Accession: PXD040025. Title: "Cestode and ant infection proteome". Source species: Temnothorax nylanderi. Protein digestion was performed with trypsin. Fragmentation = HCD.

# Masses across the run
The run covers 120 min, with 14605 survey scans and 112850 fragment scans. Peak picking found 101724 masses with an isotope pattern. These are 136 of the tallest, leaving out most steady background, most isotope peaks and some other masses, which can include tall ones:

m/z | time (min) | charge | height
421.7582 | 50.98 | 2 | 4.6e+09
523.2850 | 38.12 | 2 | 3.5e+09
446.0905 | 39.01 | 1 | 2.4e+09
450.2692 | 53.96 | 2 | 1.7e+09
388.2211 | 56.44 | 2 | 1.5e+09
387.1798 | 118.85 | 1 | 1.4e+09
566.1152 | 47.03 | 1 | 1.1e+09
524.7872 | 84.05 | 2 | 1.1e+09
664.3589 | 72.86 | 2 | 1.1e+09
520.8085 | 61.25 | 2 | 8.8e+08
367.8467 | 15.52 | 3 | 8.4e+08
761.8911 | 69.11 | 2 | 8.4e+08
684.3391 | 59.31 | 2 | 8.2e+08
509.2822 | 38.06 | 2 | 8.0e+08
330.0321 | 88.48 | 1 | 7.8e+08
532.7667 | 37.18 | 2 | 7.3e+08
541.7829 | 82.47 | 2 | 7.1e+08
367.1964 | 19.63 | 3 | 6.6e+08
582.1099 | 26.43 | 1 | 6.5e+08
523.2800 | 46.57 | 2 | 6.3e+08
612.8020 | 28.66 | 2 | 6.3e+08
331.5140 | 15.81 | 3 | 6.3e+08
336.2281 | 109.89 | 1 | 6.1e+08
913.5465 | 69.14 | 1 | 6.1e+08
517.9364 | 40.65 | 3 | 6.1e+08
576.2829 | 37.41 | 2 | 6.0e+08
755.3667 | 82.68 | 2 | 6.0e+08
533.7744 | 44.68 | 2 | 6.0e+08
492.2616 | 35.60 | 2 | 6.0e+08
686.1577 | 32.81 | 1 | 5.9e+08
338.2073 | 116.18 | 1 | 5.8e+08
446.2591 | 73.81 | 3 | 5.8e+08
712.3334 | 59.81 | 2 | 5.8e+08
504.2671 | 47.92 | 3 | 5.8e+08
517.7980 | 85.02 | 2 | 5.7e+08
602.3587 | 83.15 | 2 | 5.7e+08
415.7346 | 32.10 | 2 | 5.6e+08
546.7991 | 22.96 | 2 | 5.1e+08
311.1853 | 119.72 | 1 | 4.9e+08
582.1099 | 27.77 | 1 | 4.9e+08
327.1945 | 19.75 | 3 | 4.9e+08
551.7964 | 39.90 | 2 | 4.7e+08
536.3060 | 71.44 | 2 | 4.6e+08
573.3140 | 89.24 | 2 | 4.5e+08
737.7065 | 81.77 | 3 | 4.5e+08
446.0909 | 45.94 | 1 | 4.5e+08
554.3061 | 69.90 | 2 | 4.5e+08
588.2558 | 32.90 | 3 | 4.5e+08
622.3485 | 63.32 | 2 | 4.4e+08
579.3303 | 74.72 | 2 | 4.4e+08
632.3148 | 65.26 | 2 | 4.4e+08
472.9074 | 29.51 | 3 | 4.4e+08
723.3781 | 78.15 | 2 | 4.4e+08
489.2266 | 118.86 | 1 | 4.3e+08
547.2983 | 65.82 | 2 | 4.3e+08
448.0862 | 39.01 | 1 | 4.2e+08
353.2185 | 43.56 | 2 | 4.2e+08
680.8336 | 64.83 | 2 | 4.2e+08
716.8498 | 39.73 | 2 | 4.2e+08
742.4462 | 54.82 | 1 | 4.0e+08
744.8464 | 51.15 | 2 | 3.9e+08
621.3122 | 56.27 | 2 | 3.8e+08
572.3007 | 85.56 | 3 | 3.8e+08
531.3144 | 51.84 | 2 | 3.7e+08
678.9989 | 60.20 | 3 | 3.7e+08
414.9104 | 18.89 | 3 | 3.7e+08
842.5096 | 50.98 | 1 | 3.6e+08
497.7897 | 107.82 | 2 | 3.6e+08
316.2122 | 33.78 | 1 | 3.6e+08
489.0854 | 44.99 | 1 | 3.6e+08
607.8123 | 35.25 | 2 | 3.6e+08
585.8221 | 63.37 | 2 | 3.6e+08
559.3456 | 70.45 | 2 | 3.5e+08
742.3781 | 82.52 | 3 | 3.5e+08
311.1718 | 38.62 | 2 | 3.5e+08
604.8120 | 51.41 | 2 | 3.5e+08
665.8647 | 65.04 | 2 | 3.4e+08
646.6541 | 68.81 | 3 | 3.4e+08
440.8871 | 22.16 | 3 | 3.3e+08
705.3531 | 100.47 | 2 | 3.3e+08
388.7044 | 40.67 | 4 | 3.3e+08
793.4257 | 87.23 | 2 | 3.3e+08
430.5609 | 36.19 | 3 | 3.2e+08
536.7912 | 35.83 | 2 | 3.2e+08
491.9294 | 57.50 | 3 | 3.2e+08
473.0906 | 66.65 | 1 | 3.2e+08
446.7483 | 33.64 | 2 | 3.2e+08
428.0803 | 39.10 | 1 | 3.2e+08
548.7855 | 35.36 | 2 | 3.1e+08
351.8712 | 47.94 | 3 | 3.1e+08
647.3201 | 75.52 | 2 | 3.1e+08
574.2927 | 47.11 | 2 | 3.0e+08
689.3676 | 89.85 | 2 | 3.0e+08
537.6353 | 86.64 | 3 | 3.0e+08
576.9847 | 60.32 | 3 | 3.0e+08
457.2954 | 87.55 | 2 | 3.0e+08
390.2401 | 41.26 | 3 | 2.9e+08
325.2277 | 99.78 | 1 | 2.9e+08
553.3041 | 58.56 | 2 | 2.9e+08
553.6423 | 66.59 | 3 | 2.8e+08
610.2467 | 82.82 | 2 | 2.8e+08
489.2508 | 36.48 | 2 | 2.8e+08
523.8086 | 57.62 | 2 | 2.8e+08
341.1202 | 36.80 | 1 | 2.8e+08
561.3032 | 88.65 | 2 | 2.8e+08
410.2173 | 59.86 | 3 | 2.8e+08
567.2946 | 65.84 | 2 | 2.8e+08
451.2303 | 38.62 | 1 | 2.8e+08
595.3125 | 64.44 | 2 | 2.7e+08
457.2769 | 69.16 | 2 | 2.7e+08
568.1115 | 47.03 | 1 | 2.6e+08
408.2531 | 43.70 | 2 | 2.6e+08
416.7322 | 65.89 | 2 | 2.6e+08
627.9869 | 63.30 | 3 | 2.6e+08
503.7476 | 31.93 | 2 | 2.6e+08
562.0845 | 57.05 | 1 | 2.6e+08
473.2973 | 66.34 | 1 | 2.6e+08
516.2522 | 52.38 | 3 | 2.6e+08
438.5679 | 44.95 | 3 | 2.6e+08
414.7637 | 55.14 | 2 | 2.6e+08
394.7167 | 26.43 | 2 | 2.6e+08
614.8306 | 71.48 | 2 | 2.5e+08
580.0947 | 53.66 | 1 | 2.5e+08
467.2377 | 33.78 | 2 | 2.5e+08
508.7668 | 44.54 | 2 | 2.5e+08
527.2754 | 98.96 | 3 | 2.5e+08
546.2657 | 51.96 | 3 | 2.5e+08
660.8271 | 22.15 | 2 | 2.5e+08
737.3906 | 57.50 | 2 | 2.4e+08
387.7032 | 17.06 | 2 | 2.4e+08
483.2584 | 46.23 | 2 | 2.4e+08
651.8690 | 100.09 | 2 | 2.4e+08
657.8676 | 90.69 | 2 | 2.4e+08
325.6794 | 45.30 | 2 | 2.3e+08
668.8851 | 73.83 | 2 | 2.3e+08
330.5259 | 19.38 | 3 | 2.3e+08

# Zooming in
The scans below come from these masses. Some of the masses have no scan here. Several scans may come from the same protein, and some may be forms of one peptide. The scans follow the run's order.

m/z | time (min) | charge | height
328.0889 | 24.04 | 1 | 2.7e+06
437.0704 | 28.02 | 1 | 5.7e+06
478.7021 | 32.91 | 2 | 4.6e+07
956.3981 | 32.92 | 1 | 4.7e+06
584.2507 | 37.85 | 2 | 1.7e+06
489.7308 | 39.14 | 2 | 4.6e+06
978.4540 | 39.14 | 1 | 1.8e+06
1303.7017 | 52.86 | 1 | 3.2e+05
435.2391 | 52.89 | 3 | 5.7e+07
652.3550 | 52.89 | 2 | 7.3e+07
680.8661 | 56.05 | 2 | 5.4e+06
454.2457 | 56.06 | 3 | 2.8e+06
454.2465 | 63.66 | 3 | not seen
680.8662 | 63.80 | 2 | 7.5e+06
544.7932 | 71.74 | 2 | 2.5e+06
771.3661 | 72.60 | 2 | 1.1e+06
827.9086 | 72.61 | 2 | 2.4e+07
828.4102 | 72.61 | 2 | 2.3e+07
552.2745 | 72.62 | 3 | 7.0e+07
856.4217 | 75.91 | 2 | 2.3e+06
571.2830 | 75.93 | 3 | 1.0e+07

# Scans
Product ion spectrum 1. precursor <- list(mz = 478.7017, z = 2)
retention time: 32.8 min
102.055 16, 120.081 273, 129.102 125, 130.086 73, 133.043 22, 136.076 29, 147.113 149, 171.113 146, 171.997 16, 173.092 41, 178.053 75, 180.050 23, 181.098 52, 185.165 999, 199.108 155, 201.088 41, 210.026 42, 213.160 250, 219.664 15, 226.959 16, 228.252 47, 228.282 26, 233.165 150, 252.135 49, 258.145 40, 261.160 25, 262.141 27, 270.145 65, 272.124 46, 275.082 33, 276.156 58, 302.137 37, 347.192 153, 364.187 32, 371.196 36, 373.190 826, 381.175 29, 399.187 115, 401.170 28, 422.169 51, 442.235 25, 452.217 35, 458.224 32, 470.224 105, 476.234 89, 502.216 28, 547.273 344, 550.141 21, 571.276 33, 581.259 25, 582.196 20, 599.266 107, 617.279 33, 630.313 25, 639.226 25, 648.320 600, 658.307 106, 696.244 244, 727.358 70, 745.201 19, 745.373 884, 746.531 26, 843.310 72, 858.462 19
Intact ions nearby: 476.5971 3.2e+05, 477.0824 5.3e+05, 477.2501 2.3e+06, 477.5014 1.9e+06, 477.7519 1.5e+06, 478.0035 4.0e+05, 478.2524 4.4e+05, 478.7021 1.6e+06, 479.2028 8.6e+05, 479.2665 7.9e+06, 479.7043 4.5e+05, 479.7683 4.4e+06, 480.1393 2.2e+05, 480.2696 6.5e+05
Matches:
1. LFGGC[Carbamidomethyl]C[Carbamidomethyl]DK (90%)
Protein: Transferrin (DBV15_00836, A0A4S2KKH7, Temnothorax longispinosus)
Interpreted peaks: Imm-F = 120.081; y1-H2O+ = 129.102; y1-NH3+ = 130.086; Imm-C(cam) = 133.043; y1+ = 147.113; a2+ = 233.165; b2+ = 261.160; y2+ = 262.141; y3+ = 422.169; y4+ = 582.196; y5+ = 639.226; y6+ = 696.244; y7+ = 843.310

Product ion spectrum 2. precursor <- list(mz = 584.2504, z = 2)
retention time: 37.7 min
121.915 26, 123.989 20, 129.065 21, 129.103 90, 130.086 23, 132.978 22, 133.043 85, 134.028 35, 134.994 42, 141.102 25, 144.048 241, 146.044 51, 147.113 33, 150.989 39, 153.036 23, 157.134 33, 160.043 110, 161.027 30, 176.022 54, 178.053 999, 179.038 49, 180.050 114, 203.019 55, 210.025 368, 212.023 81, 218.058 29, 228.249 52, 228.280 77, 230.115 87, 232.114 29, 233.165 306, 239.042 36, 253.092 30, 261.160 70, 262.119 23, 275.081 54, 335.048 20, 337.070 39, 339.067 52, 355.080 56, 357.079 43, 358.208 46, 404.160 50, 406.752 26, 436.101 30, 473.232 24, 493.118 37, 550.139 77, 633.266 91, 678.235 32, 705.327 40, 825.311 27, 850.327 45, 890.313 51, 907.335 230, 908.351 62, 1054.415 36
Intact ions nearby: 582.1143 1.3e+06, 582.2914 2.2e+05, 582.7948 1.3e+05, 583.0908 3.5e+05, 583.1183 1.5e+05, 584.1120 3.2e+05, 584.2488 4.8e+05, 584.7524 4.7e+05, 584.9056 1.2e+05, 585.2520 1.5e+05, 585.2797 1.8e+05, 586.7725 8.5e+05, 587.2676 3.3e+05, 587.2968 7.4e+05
Against scan 1, the neutral mass is about 211.10 Da heavier. Recurring here: scan 1's b2+. Moved by the same mass: that scan's y1+ to 358.208 (y3+ here), y2+ to 473.232 (y4+ here), y3+ to 633.266 (y5+ here), y5+ to 850.327 (y7+ here), y6+ to 907.335 (y8+ here).
Matches:
1. LFGGC[Carbamidomethyl]C[Carbamidomethyl]DKPN (99%)
Protein: Transferrin (DBV15_00836, A0A4S2KKH7, Temnothorax longispinosus)
Interpreted peaks: Imm-C(cam) = 133.043; y2+ = 230.115; a2+ = 233.165; b2+ = 261.160; FGG internal = 262.119; GGC[Carbamidomethyl] internal = 275.081; y3+ = 358.208; C[Carbamidomethyl]DK internal = 404.160; y4+ = 473.232; GC[Carbamidomethyl]C[Carbamidomethyl]D internal = 493.118; y5+ = 633.266; y7+ = 850.327; y8-NH3+ = 890.313; y8+ = 907.335; y9+ = 1054.415

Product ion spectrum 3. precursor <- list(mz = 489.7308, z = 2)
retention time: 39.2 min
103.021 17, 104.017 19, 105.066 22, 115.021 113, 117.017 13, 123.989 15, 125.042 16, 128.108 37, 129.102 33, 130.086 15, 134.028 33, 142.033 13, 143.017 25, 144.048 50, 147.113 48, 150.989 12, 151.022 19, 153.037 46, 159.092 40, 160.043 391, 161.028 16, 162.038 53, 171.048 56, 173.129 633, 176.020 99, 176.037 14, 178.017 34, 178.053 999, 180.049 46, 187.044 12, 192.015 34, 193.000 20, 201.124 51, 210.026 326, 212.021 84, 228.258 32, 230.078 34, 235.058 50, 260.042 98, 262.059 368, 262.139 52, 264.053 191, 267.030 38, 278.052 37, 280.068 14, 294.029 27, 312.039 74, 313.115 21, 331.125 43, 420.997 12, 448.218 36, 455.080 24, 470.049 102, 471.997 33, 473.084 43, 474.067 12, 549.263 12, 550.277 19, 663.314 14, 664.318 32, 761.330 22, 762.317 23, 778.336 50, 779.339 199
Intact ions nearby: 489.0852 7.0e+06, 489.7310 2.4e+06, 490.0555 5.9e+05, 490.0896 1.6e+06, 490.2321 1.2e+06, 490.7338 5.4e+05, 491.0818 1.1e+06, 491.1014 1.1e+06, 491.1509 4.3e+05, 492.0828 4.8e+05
Matches:
1. SIDNTWDK (90%)
Protein: Transferrin (DBV15_00836, A0A4S2KKH7, Temnothorax longispinosus)
Interpreted peaks: y1-H2O+ = 129.102; y1-NH3+ = 130.086; y1+ = 147.113; Imm-W = 159.092; a2+ = 173.129; b2+ = 201.124; y2+ = 262.139; y3+ = 448.218; y4+ = 549.263; y5+ = 663.314; y6+ = 778.336

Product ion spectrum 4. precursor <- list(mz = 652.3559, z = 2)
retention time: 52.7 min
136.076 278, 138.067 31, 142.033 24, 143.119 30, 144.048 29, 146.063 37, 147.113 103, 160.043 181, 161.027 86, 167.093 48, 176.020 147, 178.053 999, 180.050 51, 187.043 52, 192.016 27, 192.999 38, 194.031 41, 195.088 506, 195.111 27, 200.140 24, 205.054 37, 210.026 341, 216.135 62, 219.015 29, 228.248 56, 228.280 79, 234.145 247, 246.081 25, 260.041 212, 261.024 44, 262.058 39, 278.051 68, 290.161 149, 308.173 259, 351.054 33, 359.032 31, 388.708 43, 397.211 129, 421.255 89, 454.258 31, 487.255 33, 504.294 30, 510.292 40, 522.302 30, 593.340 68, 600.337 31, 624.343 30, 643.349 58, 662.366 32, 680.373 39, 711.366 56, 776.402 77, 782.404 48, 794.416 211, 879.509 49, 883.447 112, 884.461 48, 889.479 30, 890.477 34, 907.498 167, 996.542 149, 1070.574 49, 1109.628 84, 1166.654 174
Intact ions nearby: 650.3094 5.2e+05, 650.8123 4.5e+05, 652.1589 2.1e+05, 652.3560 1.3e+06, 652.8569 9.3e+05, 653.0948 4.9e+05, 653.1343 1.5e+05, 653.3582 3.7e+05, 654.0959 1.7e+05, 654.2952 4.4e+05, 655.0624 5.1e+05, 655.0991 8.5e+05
Matches:
1. HGILTASNLYSK (99%)
Protein: Transferrin (DBV15_00836, A0A4S2KKH7, Temnothorax longispinosus)
Interpreted peaks: Imm-Y = 136.076; y1+ = 147.113; a2+ = 167.093; b2+ = 195.088; y2-H2O+ = 216.135; y2+ = 234.145; b3-H2O+ = 290.161; b3+ = 308.173; b8-H2O++ = 388.708; y3+ = 397.211; b4+ = 421.255; b9++ = 454.258; b5-H2O+ = 504.294; y4+ = 510.292; b5+ = 522.302; b6+ = 593.340; y5+ = 624.343; precursor-H2O++ = 643.349; b7-H2O+ = 662.366; b7+ = 680.373; y6+ = 711.366; b8-H2O+ = 776.402; y7+ = 782.404; b8+ = 794.416; a9+ = 879.509; y8+ = 883.447; b9-H2O+ = 889.479; b9-NH3+ = 890.477; b9+ = 907.498; y9+ = 996.542; b10+ = 1070.574; y10+ = 1109.628; y11+ = 1166.654

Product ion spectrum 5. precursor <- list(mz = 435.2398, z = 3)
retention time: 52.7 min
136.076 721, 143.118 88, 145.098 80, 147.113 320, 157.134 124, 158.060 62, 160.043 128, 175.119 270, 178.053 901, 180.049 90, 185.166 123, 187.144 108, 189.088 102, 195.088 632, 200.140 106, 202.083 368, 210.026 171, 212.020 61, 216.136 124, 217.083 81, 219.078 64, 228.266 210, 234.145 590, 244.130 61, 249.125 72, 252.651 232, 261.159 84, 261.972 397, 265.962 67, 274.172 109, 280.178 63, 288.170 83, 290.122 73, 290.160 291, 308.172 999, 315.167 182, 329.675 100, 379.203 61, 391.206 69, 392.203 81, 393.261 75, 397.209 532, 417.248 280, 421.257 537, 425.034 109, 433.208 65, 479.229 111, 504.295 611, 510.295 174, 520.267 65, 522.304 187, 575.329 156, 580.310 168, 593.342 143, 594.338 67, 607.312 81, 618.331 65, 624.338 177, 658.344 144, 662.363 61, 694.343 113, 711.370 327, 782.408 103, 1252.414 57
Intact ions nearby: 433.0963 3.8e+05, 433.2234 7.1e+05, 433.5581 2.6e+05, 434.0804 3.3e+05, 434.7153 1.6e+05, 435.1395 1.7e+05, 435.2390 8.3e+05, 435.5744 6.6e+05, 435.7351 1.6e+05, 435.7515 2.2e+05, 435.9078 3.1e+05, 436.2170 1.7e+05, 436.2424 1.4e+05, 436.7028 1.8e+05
Same neutral mass as scan 4, at another charge and at about the same time. Recurring here: that scan's b6+, y1+, y2+, y3+, y4+, y5+, y6+ and y7+.
Matches:
1. HGILTASNLYSK (99%)
Protein: Transferrin (DBV15_00836, A0A4S2KKH7, Temnothorax longispinosus)
Interpreted peaks: Imm-Y = 136.076; y1+ = 147.113; b2+ = 195.088; SN internal = 202.083; y2-H2O+ = 216.136; y2+ = 234.145; b5-H2O++ = 252.651; a3+ = 280.178; b6-H2O++ = 288.170; b3-H2O+ = 290.160; b3+ = 308.172; SNL internal = 315.167; a4+ = 393.261; y3+ = 397.209; b4+ = 421.257; b5-H2O+ = 504.295; y4+ = 510.295; b5+ = 522.304; b6-H2O+ = 575.329; b6+ = 593.342; y5-NH3+ = 607.312; y5+ = 624.338; b7-H2O+ = 662.363; y6-NH3+ = 694.343; y6+ = 711.370; y7+ = 782.408

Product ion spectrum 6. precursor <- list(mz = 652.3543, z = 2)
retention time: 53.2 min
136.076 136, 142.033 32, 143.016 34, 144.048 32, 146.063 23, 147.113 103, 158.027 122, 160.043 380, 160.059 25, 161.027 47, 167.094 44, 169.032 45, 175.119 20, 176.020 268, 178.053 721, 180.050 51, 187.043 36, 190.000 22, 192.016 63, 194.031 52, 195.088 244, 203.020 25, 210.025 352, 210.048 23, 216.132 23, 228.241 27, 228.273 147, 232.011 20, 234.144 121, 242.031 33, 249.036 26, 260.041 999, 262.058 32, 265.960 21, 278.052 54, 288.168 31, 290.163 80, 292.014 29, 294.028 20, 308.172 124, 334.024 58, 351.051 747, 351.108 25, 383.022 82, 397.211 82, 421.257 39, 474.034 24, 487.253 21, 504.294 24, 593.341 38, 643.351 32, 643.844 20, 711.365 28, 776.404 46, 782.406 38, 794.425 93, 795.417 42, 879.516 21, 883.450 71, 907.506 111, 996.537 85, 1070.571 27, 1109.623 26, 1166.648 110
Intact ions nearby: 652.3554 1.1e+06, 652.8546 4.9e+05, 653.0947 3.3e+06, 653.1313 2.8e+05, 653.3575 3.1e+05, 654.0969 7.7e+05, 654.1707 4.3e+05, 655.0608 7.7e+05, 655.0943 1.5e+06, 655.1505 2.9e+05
The same precursor as scan 4. Shared peaks include scan 4's y2+, y3+, y6+, y7+, y8+, y9+, y10+ and y11+.
Matches:
1. HGILTASNLYSK (99%)
Protein: Transferrin (DBV15_00836, A0A4S2KKH7, Temnothorax longispinosus)
Interpreted peaks: Imm-Y = 136.076; y1+ = 147.113; a2+ = 167.094; b2+ = 195.088; y2-H2O+ = 216.132; y2+ = 234.144; b6-H2O++ = 288.168; b3-H2O+ = 290.163; b3+ = 308.172; y3+ = 397.211; b4+ = 421.257; b5-H2O+ = 504.294; b6+ = 593.341; precursor-H2O++ = 643.351; precursor-NH3++ = 643.844; y6+ = 711.365; b8-H2O+ = 776.404; y7+ = 782.406; b8+ = 794.425; y8+ = 883.450; b9+ = 907.506; y9+ = 996.537; b10+ = 1070.571; y10+ = 1109.623; y11+ = 1166.648

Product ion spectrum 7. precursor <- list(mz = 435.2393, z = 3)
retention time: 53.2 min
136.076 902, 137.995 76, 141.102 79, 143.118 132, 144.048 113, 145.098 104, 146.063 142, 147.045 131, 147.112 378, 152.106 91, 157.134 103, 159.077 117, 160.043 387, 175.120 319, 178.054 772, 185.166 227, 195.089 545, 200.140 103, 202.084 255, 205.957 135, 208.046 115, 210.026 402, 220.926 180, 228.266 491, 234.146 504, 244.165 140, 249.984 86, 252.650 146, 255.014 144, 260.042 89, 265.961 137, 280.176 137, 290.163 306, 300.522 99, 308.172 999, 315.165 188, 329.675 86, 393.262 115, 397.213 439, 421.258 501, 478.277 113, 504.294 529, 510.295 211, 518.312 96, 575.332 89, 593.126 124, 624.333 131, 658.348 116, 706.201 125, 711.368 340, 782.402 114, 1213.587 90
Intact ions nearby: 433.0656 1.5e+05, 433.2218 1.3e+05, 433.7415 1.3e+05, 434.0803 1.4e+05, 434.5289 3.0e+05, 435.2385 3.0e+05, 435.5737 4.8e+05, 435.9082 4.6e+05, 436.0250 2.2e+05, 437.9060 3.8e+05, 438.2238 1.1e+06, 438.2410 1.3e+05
Same neutral mass as scan 4, in a different charge state. Shared peaks include that scan's b4+, y1+, y2+, y3+, y4+, y5+, y6+ and y7+.
Matches:
1. HGILTASNLYSK (99%)
Protein: Transferrin (DBV15_00836, A0A4S2KKH7, Temnothorax longispinosus)
Interpreted peaks: Imm-Y = 136.076; y1+ = 147.112; AS internal = 159.077; b2+ = 195.089; SN internal = 202.084; y2+ = 234.146; b5-H2O++ = 252.650; a3+ = 280.176; b3-H2O+ = 290.163; b3+ = 308.172; SNL internal = 315.165; a4+ = 393.262; y3+ = 397.213; b4+ = 421.258; b5-H2O+ = 504.294; y4+ = 510.295; b6-H2O+ = 575.332; y5+ = 624.333; y6+ = 711.368; y7+ = 782.402

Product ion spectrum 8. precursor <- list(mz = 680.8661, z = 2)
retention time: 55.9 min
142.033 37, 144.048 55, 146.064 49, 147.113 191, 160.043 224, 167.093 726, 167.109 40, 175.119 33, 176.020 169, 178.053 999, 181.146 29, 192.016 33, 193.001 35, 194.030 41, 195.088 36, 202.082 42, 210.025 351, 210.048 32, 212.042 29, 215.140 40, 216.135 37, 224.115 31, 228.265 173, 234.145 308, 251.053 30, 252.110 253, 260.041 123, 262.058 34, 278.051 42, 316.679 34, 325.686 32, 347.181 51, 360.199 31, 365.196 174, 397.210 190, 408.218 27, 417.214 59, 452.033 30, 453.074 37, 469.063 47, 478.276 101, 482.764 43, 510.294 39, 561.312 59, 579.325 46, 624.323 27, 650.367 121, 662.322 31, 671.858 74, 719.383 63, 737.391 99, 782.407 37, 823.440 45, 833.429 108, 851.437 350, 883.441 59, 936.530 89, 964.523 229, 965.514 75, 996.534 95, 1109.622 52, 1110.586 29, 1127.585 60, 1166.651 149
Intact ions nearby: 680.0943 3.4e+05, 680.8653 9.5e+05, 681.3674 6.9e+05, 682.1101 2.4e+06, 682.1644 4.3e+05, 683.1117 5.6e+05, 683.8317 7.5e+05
Relative to scan 5, this peptide measures about 57.02 Da heavier. Shared peaks include that scan's y1+, y2+, y3+, y4+ and y7+. Moved by the same mass: scan 5's b2+ to 252.110, b3+ to 365.196, b4+ to 478.276, b5+ to 579.325, b6+ to 650.367.
Matches:
1. H[Carbamidomethyl]GILTASNLYSK (65%)
2. [Carbamidomethyl]-HGILTASNLYSK (25%)
The site of the modification is ambiguous.
Protein: Transferrin (DBV15_00836, A0A4S2KKH7, Temnothorax longispinosus)
Interpreted peaks (top candidate): y1+ = 147.113; a1+ = 167.093; SN internal = 202.082; LT internal = 215.140; y2-H2O+ = 216.135; a2+ = 224.115; y2+ = 234.145; b2+ = 252.110; b6-H2O++ = 316.679; b6++ = 325.686; b3-H2O+ = 347.181; b7-H2O++ = 360.199; b3+ = 365.196; y3+ = 397.210; b8-H2O++ = 417.214; b4+ = 478.276; b9++ = 482.764; y4+ = 510.294; b5-H2O+ = 561.312; b5+ = 579.325; b6+ = 650.367; precursor-H2O++ = 671.858; b7-H2O+ = 719.383; b7+ = 737.391; y7+ = 782.407; a8+ = 823.440; b8-H2O+ = 833.429; b8+ = 851.437; y8+ = 883.441; a9+ = 936.530; b9+ = 964.523; y9+ = 996.534; y10+ = 1109.622; b10+ = 1127.585; y11+ = 1166.651

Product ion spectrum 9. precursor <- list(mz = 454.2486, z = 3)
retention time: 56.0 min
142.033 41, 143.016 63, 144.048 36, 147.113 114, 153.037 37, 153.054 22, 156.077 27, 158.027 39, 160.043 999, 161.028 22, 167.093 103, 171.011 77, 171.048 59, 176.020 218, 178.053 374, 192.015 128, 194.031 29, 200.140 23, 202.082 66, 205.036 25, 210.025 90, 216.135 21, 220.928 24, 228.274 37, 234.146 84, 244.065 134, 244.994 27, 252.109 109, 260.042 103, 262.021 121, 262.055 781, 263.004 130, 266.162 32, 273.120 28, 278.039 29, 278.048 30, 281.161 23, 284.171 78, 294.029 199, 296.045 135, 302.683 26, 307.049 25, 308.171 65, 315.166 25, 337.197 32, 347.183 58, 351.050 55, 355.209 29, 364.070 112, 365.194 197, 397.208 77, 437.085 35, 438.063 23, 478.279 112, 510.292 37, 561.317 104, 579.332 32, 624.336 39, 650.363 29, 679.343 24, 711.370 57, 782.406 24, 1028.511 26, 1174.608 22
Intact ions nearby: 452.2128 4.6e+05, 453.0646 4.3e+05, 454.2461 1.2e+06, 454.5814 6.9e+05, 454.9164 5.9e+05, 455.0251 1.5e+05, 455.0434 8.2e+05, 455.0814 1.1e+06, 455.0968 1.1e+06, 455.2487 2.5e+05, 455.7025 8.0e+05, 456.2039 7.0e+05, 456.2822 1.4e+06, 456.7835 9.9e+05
Compared with scan 5, this peptide measures about 57.03 Da heavier. Shared peaks include scan 5's y1+, y2+, y3+, y4+, y5+, y6+ and y7+. Shifted by that mass: scan 5's b2+ to 252.109, b3+ to 365.194, b4+ to 478.279, b6+ to 650.363.
Matches:
1. [Carbamidomethyl]-HGILTASNLYSK (60%)
2. H[Carbamidomethyl]GILTASNLYSK (10%)
The site of the modification is ambiguous.
Protein: Transferrin (DBV15_00836, A0A4S2KKH7, Temnothorax longispinosus), if the peptide is right
Interpreted peaks (top candidate): y1+ = 147.113; a1+ = 167.093; y2-H2O+ = 216.135; y2+ = 234.146; b2+ = 252.109; ASN internal = 273.120; b5-H2O++ = 281.161; SNL internal = 315.166; a3+ = 337.197; b3-H2O+ = 347.183; b3+ = 365.194; y3+ = 397.208; b4+ = 478.279; y4+ = 510.292; b5-H2O+ = 561.317; y5+ = 624.336; b6+ = 650.363; y6+ = 711.370; y7+ = 782.406

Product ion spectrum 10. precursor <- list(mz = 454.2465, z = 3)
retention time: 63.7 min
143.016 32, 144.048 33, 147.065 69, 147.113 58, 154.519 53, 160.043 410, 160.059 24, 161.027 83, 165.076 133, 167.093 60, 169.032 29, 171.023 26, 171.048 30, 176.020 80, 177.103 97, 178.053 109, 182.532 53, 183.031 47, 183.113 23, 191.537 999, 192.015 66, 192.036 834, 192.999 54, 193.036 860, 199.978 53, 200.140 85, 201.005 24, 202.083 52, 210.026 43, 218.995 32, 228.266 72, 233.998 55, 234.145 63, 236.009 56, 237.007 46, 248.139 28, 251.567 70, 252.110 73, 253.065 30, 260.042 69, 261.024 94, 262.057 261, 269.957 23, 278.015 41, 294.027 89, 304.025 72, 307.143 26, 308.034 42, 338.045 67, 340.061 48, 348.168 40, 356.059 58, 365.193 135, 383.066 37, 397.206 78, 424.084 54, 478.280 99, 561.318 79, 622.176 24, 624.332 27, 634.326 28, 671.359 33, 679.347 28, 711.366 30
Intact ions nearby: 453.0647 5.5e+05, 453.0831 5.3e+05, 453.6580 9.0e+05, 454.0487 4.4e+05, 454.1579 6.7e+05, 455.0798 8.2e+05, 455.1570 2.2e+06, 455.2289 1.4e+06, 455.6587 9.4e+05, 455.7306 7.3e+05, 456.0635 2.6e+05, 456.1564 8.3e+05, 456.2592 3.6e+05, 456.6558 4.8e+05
Matches:
1. [Carbamidomethyl]-HGILTASNLYSK (40%)
Protein: Transferrin (DBV15_00836, A0A4S2KKH7, Temnothorax longispinosus), if the peptide is right
Interpreted peaks: y1+ = 147.113; a1+ = 167.093; y2+ = 234.145; b2+ = 252.110; b3+ = 365.193; y3+ = 397.206; b4+ = 478.280; b5-H2O+ = 561.318; y5+ = 624.332; y6+ = 711.366

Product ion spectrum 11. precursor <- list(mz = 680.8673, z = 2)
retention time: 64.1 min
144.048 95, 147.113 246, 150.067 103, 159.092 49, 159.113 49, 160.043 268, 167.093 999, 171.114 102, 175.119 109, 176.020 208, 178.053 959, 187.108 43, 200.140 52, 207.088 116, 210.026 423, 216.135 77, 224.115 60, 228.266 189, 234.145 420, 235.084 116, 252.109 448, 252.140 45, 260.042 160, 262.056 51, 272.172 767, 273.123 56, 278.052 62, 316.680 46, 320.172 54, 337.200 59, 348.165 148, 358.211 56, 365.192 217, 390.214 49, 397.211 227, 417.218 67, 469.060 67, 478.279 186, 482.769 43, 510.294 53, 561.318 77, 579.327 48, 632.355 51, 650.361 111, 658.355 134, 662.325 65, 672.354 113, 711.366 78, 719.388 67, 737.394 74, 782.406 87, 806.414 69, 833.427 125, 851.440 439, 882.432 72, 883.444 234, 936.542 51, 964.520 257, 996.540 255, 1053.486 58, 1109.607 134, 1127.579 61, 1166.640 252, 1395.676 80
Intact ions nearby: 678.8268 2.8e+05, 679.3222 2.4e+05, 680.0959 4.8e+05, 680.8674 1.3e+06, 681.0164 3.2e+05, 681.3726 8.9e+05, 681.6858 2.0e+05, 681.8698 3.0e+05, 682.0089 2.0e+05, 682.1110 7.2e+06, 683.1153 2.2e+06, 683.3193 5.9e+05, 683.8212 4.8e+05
Compared with scan 5, this peptide measures about 57.02 Da heavier. Recurring here: scan 5's y1+, y2+, y3+, y4+, y6+ and y7+. Moved by the same mass: that scan's b2+ to 252.109, b3+ to 365.192, b4+ to 478.279, b5+ to 579.327, b6+ to 650.361.
Matches:
1. H[Carbamidomethyl]GILTASNLYSK (75%)
2. [Carbamidomethyl]-HGILTASNLYSK (15%)
The site of the modification is ambiguous.
Protein: Transferrin (DBV15_00836, A0A4S2KKH7, Temnothorax longispinosus)
Interpreted peaks (top candidate): y1+ = 147.113; a1+ = 167.093; GI internal = 171.114; y2-H2O+ = 216.135; a2+ = 224.115; y2+ = 234.145; b2+ = 252.109; b6-H2O++ = 316.680; a3+ = 337.200; b3+ = 365.192; y3+ = 397.211; b8-H2O++ = 417.218; b4+ = 478.279; b9++ = 482.769; y4+ = 510.294; b5-H2O+ = 561.318; b5+ = 579.327; b6-H2O+ = 632.355; b6+ = 650.361; precursor-NH3++ = 672.354; y6+ = 711.366; b7-H2O+ = 719.388; b7+ = 737.394; y7+ = 782.406; b8-H2O+ = 833.427; b8+ = 851.440; y8+ = 883.444; b9+ = 964.520; y9+ = 996.540; y10+ = 1109.607; b10+ = 1127.579; y11+ = 1166.640

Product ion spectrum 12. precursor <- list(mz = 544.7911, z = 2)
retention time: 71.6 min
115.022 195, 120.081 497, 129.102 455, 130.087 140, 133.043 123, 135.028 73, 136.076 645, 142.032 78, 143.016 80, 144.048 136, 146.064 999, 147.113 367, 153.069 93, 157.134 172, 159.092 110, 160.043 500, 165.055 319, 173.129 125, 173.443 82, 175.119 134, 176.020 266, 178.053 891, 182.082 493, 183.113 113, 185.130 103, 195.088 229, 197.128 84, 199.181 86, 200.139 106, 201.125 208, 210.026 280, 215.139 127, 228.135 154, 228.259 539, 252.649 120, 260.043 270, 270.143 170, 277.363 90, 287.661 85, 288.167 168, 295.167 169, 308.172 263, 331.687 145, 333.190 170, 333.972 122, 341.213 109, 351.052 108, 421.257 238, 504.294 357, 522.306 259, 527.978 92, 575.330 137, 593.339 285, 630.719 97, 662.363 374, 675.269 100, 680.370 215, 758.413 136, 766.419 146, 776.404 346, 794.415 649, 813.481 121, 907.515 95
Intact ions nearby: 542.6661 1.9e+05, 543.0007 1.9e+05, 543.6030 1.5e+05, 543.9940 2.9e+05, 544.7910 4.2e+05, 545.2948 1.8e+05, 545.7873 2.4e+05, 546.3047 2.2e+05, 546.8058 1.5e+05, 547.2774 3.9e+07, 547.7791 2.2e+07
Against scan 6, this peptide measures about 215.13 Da lighter. Recurring here: scan 6's b2+, b3+, b4+, b6+, b8+ and b9+. Moved by the same mass: scan 6's y3+ to 182.082 (y1+ here).
Matches:
1. HGILTASNLY (99%)
Protein: Transferrin (DBV15_00836, A0A4S2KKH7, Temnothorax longispinosus)
Interpreted peaks: Imm-Y = 136.076; y1+ = 182.082; b2+ = 195.088; b5-H2O++ = 252.649; b6-H2O++ = 288.167; y2+ = 295.167; b3+ = 308.172; b7-H2O++ = 331.687; b4+ = 421.257; b5-H2O+ = 504.294; b5+ = 522.306; b6-H2O+ = 575.330; b6+ = 593.339; b7-H2O+ = 662.363; b7+ = 680.370; a8+ = 766.419; b8-H2O+ = 776.404; b8+ = 794.415; b9+ = 907.515

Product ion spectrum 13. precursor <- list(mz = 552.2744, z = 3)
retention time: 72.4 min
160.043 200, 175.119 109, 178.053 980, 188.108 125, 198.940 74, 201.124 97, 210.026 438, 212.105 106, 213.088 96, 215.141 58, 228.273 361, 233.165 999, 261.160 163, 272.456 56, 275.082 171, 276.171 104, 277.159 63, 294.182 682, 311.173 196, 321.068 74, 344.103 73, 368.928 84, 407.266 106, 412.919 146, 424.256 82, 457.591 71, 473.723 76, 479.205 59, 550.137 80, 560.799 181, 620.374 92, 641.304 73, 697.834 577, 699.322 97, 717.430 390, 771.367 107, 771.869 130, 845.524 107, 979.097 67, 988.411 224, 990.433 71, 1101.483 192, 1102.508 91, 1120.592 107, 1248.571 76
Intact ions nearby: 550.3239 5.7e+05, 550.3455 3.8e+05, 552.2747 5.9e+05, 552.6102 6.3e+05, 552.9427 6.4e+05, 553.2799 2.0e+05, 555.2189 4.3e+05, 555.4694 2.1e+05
Against scan 2, the neutral mass is about 487.32 Da heavier. The peaks in common include that scan's b2+. Shifted by that mass: scan 2's y2+ to 717.430 (y6+ here), y3+ to 845.524 (y7+ here), y5+ to 1120.592 (y9+ here).
Matches:
1. LFGGC[Carbamidomethyl]C[Carbamidomethyl]DKPNVLFK (99%)
Protein: Transferrin (DBV15_00836, A0A4S2KKH7, Temnothorax longispinosus)
Interpreted peaks: PN internal = 212.105; a2+ = 233.165; b2+ = 261.160; GGC[Carbamidomethyl] internal = 275.082; y2-H2O+ = 276.171; y2-NH3+ = 277.159; y2+ = 294.182; PNV internal = 311.173; C[Carbamidomethyl]C[Carbamidomethyl] internal = 321.068; y3+ = 407.266; PNVL internal = 424.256; y9++ = 560.799; y5+ = 620.374; y12++ = 697.834; y6+ = 717.430; y13++ = 771.367; y13++ isotope = 771.869; y7+ = 845.524; y9+ = 1120.592

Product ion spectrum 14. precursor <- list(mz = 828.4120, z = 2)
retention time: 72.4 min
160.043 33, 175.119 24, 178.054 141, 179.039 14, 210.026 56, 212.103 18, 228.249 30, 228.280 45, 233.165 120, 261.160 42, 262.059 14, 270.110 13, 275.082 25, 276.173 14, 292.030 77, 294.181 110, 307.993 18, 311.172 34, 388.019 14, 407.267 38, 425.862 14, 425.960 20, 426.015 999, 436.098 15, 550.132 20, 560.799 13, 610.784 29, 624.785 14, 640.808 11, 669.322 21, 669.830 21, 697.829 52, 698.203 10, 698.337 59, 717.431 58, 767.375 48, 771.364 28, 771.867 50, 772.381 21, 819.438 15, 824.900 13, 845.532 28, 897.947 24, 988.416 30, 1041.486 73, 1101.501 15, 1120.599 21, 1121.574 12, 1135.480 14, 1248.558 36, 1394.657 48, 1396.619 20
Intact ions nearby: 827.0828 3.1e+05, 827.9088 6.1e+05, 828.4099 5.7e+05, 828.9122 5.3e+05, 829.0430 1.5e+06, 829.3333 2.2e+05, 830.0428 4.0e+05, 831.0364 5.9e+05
Matches:
1. LFGGC[Carbamidomethyl]C[Carbamidomethyl]DKPNVLFK selected as M+1 (99%)
Protein: Transferrin (DBV15_00836, A0A4S2KKH7, Temnothorax longispinosus)
Interpreted peaks: a2+ = 233.165; b2+ = 261.160; GGC[Carbamidomethyl] internal = 275.082; y2-H2O+ = 276.173; y2+ = 294.181; PNV internal = 311.172; y3+ = 407.267; C[Carbamidomethyl]C[Carbamidomethyl]D internal = 436.098; y9++ = 560.799; b11++ = 624.785; y10++ = 640.808; y11++ = 669.322; y12++ = 697.829; y12++ isotope = 698.337; y6+ = 717.431; y13++ = 771.364; y13++ isotope = 771.867; y7+ = 845.532; y9+ = 1120.599; b11+ = 1248.558; y12+ = 1394.657

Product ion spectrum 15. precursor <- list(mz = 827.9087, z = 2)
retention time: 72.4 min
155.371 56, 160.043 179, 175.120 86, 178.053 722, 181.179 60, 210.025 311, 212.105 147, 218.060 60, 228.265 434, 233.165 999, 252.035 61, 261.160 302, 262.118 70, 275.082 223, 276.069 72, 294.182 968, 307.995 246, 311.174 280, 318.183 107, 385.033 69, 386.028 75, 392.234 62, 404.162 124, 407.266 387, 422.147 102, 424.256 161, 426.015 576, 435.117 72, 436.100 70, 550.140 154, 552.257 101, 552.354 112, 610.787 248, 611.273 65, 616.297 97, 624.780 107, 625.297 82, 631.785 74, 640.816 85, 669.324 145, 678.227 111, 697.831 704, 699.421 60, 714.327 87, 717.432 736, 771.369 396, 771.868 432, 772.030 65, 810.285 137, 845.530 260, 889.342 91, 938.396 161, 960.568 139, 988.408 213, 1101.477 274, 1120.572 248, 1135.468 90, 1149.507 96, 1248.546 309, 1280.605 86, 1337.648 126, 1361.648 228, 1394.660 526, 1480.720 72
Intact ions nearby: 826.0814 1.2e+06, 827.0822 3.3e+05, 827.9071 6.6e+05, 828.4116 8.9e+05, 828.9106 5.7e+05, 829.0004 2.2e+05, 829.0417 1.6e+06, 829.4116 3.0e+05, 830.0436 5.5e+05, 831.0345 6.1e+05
Same neutral mass as scan 13, in a different charge state and at about the same time. The peaks in common include scan 13's b2+, y2+, y3+, y6+, y7+, y9+, y12++ and y13++.
Matches:
1. LFGGC[Carbamidomethyl]C[Carbamidomethyl]DKPNVLFK (99%)
Protein: Transferrin (DBV15_00836, A0A4S2KKH7, Temnothorax longispinosus)
Interpreted peaks: PN internal = 212.105; GC[Carbamidomethyl] internal = 218.060; a2+ = 233.165; b2+ = 261.160; FGG internal = 262.118; GGC[Carbamidomethyl] internal = 275.082; y2+ = 294.182; PNV internal = 311.174; b3+ = 318.183; C[Carbamidomethyl]DK internal = 404.162; y3+ = 407.266; PNVL internal = 424.256; GGC[Carbamidomethyl]C[Carbamidomethyl] internal = 435.117; C[Carbamidomethyl]C[Carbamidomethyl]D internal = 436.100; b11++ = 624.780; y10++ = 640.816; y11++ = 669.324; y12++ = 697.831; y6+ = 717.432; y13++ = 771.369; y13++ isotope = 771.868; b7+ = 810.285; y7+ = 845.530; b8+ = 938.396; y8+ = 960.568; y9+ = 1120.572; b11+ = 1248.546; y10+ = 1280.605; y11+ = 1337.648; b12+ = 1361.648; y12+ = 1394.660

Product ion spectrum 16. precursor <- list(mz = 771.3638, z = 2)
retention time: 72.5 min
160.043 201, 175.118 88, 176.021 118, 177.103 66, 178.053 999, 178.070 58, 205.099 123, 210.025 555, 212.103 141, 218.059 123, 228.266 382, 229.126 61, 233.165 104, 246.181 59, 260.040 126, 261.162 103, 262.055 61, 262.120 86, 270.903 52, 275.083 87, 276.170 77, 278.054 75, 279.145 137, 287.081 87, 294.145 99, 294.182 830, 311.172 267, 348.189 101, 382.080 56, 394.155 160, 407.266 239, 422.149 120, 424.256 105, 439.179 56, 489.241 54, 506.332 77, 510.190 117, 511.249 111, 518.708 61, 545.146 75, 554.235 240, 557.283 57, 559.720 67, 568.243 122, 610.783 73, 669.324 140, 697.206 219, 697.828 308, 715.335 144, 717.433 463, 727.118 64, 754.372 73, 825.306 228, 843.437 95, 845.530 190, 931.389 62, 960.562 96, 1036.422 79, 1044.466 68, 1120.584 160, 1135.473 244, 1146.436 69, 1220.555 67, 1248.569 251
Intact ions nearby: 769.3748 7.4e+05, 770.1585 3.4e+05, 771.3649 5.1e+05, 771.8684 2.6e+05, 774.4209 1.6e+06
Compared with scan 13, the neutral mass is about 113.09 Da lighter. The two peak together, so the shorter may have broken off the longer in the ion source. Shared peaks include that scan's y2+, y3+, y6+, y7+, y9+ and y12++.
Matches:
1. FGGC[Carbamidomethyl]C[Carbamidomethyl]DKPNVLFK (99%)
Protein: Transferrin (DBV15_00836, A0A4S2KKH7, Temnothorax longispinosus)
Interpreted peaks: a2+ = 177.103; b2+ = 205.099; PN internal = 212.103; GC[Carbamidomethyl] internal = 218.059; LF-CO internal = 233.165; LF internal = 261.162; b3+ = 262.120; GGC[Carbamidomethyl] internal = 275.083; y2-H2O+ = 276.170; y2+ = 294.182; PNV internal = 311.172; a4+ = 394.155; y3+ = 407.266; b4+ = 422.149; PNVL internal = 424.256; y4+ = 506.332; b9-NH3++ = 510.190; b9++ = 518.708; b10-NH3++ = 559.720; b10++ = 568.243; y11++ = 669.324; b6+ = 697.206; y12++ = 697.828; y6+ = 717.433; b7+ = 825.306; y7+ = 845.530; y8+ = 960.562; y9+ = 1120.584; b10+ = 1135.473; a11+ = 1220.555; b11+ = 1248.569

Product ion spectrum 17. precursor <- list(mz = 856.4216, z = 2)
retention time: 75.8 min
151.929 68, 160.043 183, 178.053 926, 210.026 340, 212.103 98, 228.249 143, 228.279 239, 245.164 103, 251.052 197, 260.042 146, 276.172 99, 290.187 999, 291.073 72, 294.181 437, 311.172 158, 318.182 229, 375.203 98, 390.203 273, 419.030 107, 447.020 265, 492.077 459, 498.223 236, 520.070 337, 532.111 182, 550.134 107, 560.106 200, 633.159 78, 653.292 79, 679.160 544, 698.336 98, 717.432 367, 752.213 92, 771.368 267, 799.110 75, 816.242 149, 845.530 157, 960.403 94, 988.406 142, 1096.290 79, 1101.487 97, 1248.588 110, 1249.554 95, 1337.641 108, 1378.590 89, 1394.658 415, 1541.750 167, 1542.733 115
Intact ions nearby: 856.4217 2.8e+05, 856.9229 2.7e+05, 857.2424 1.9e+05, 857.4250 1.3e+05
Relative to scan 15, the neutral mass is about 57.03 Da heavier. Shared peaks include that scan's y2+, y6+, y7+, y11+, y12+ and y13++. Moved by the same mass, divided by the ion's charge: that scan's b2+ to 318.182, b3+ to 375.203, b11++ to 653.292.
Matches:
1. [Carbamidomethyl]-LFGGC[Carbamidomethyl]C[Carbamidomethyl]DKPNVLFK (85%)
Protein: Transferrin (DBV15_00836, A0A4S2KKH7, Temnothorax longispinosus)
Interpreted peaks: y2-H2O+ = 276.172; a2+ = 290.187; y2+ = 294.181; PNV internal = 311.172; b2+ = 318.182; b3+ = 375.203; b11++ = 653.292; y6+ = 717.432; y13++ = 771.368; y7+ = 845.530; y11+ = 1337.641; y12+ = 1394.658; y13+ = 1541.750

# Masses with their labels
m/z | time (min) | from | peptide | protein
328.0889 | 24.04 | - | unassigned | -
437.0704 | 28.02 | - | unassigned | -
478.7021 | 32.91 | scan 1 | LFGGC[Carbamidomethyl]C[Carbamidomethyl]DK | Transferrin (A0A4S2KKH7)
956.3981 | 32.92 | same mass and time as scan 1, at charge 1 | LFGGC[Carbamidomethyl]C[Carbamidomethyl]DK | Transferrin (A0A4S2KKH7)
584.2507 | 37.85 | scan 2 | LFGGC[Carbamidomethyl]C[Carbamidomethyl]DKPN | Transferrin (A0A4S2KKH7)
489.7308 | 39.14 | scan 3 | SIDNTWDK | Transferrin (A0A4S2KKH7)
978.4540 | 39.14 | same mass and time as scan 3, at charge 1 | SIDNTWDK | Transferrin (A0A4S2KKH7)
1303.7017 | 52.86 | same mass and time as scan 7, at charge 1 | HGILTASNLYSK | Transferrin (A0A4S2KKH7)
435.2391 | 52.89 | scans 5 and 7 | HGILTASNLYSK | Transferrin (A0A4S2KKH7)
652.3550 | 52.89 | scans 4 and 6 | HGILTASNLYSK | Transferrin (A0A4S2KKH7)
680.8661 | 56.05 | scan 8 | H[Carbamidomethyl]GILTASNLYSK (site uncertain) | Transferrin (A0A4S2KKH7)
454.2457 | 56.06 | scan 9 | [Carbamidomethyl]-HGILTASNLYSK (uncertain) | Transferrin (A0A4S2KKH7), if the peptide is right
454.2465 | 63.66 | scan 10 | [Carbamidomethyl]-HGILTASNLYSK (only a guess) | Transferrin (A0A4S2KKH7), if the peptide is right
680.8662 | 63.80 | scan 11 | H[Carbamidomethyl]GILTASNLYSK (site uncertain) | Transferrin (A0A4S2KKH7)
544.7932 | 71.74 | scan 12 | HGILTASNLY | Transferrin (A0A4S2KKH7)
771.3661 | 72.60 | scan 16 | FGGC[Carbamidomethyl]C[Carbamidomethyl]DKPNVLFK | Transferrin (A0A4S2KKH7)
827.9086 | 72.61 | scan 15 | LFGGC[Carbamidomethyl]C[Carbamidomethyl]DKPNVLFK | Transferrin (A0A4S2KKH7)
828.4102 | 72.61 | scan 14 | LFGGC[Carbamidomethyl]C[Carbamidomethyl]DKPNVLFK selected as M+1 | Transferrin (A0A4S2KKH7)
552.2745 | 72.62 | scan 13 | LFGGC[Carbamidomethyl]C[Carbamidomethyl]DKPNVLFK | Transferrin (A0A4S2KKH7)
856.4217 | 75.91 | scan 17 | [Carbamidomethyl]-LFGGC[Carbamidomethyl]C[Carbamidomethyl]DKPNVLFK | Transferrin (A0A4S2KKH7)
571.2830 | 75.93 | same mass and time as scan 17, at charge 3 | [Carbamidomethyl]-LFGGC[Carbamidomethyl]C[Carbamidomethyl]DKPNVLFK | Transferrin (A0A4S2KKH7)

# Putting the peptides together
- Scans 1, 2, 3, 4, 5, 6, 7, 8, 11, 12, 13, 14, 15, 16 and 17: 7 peptides of Transferrin (DBV15_00836, A0A4S2KKH7, Temnothorax longispinosus). These scans cover residues 651-662, 669-682 and 690-697 of its 711 residues. Scans 9 and 10 may belong here too.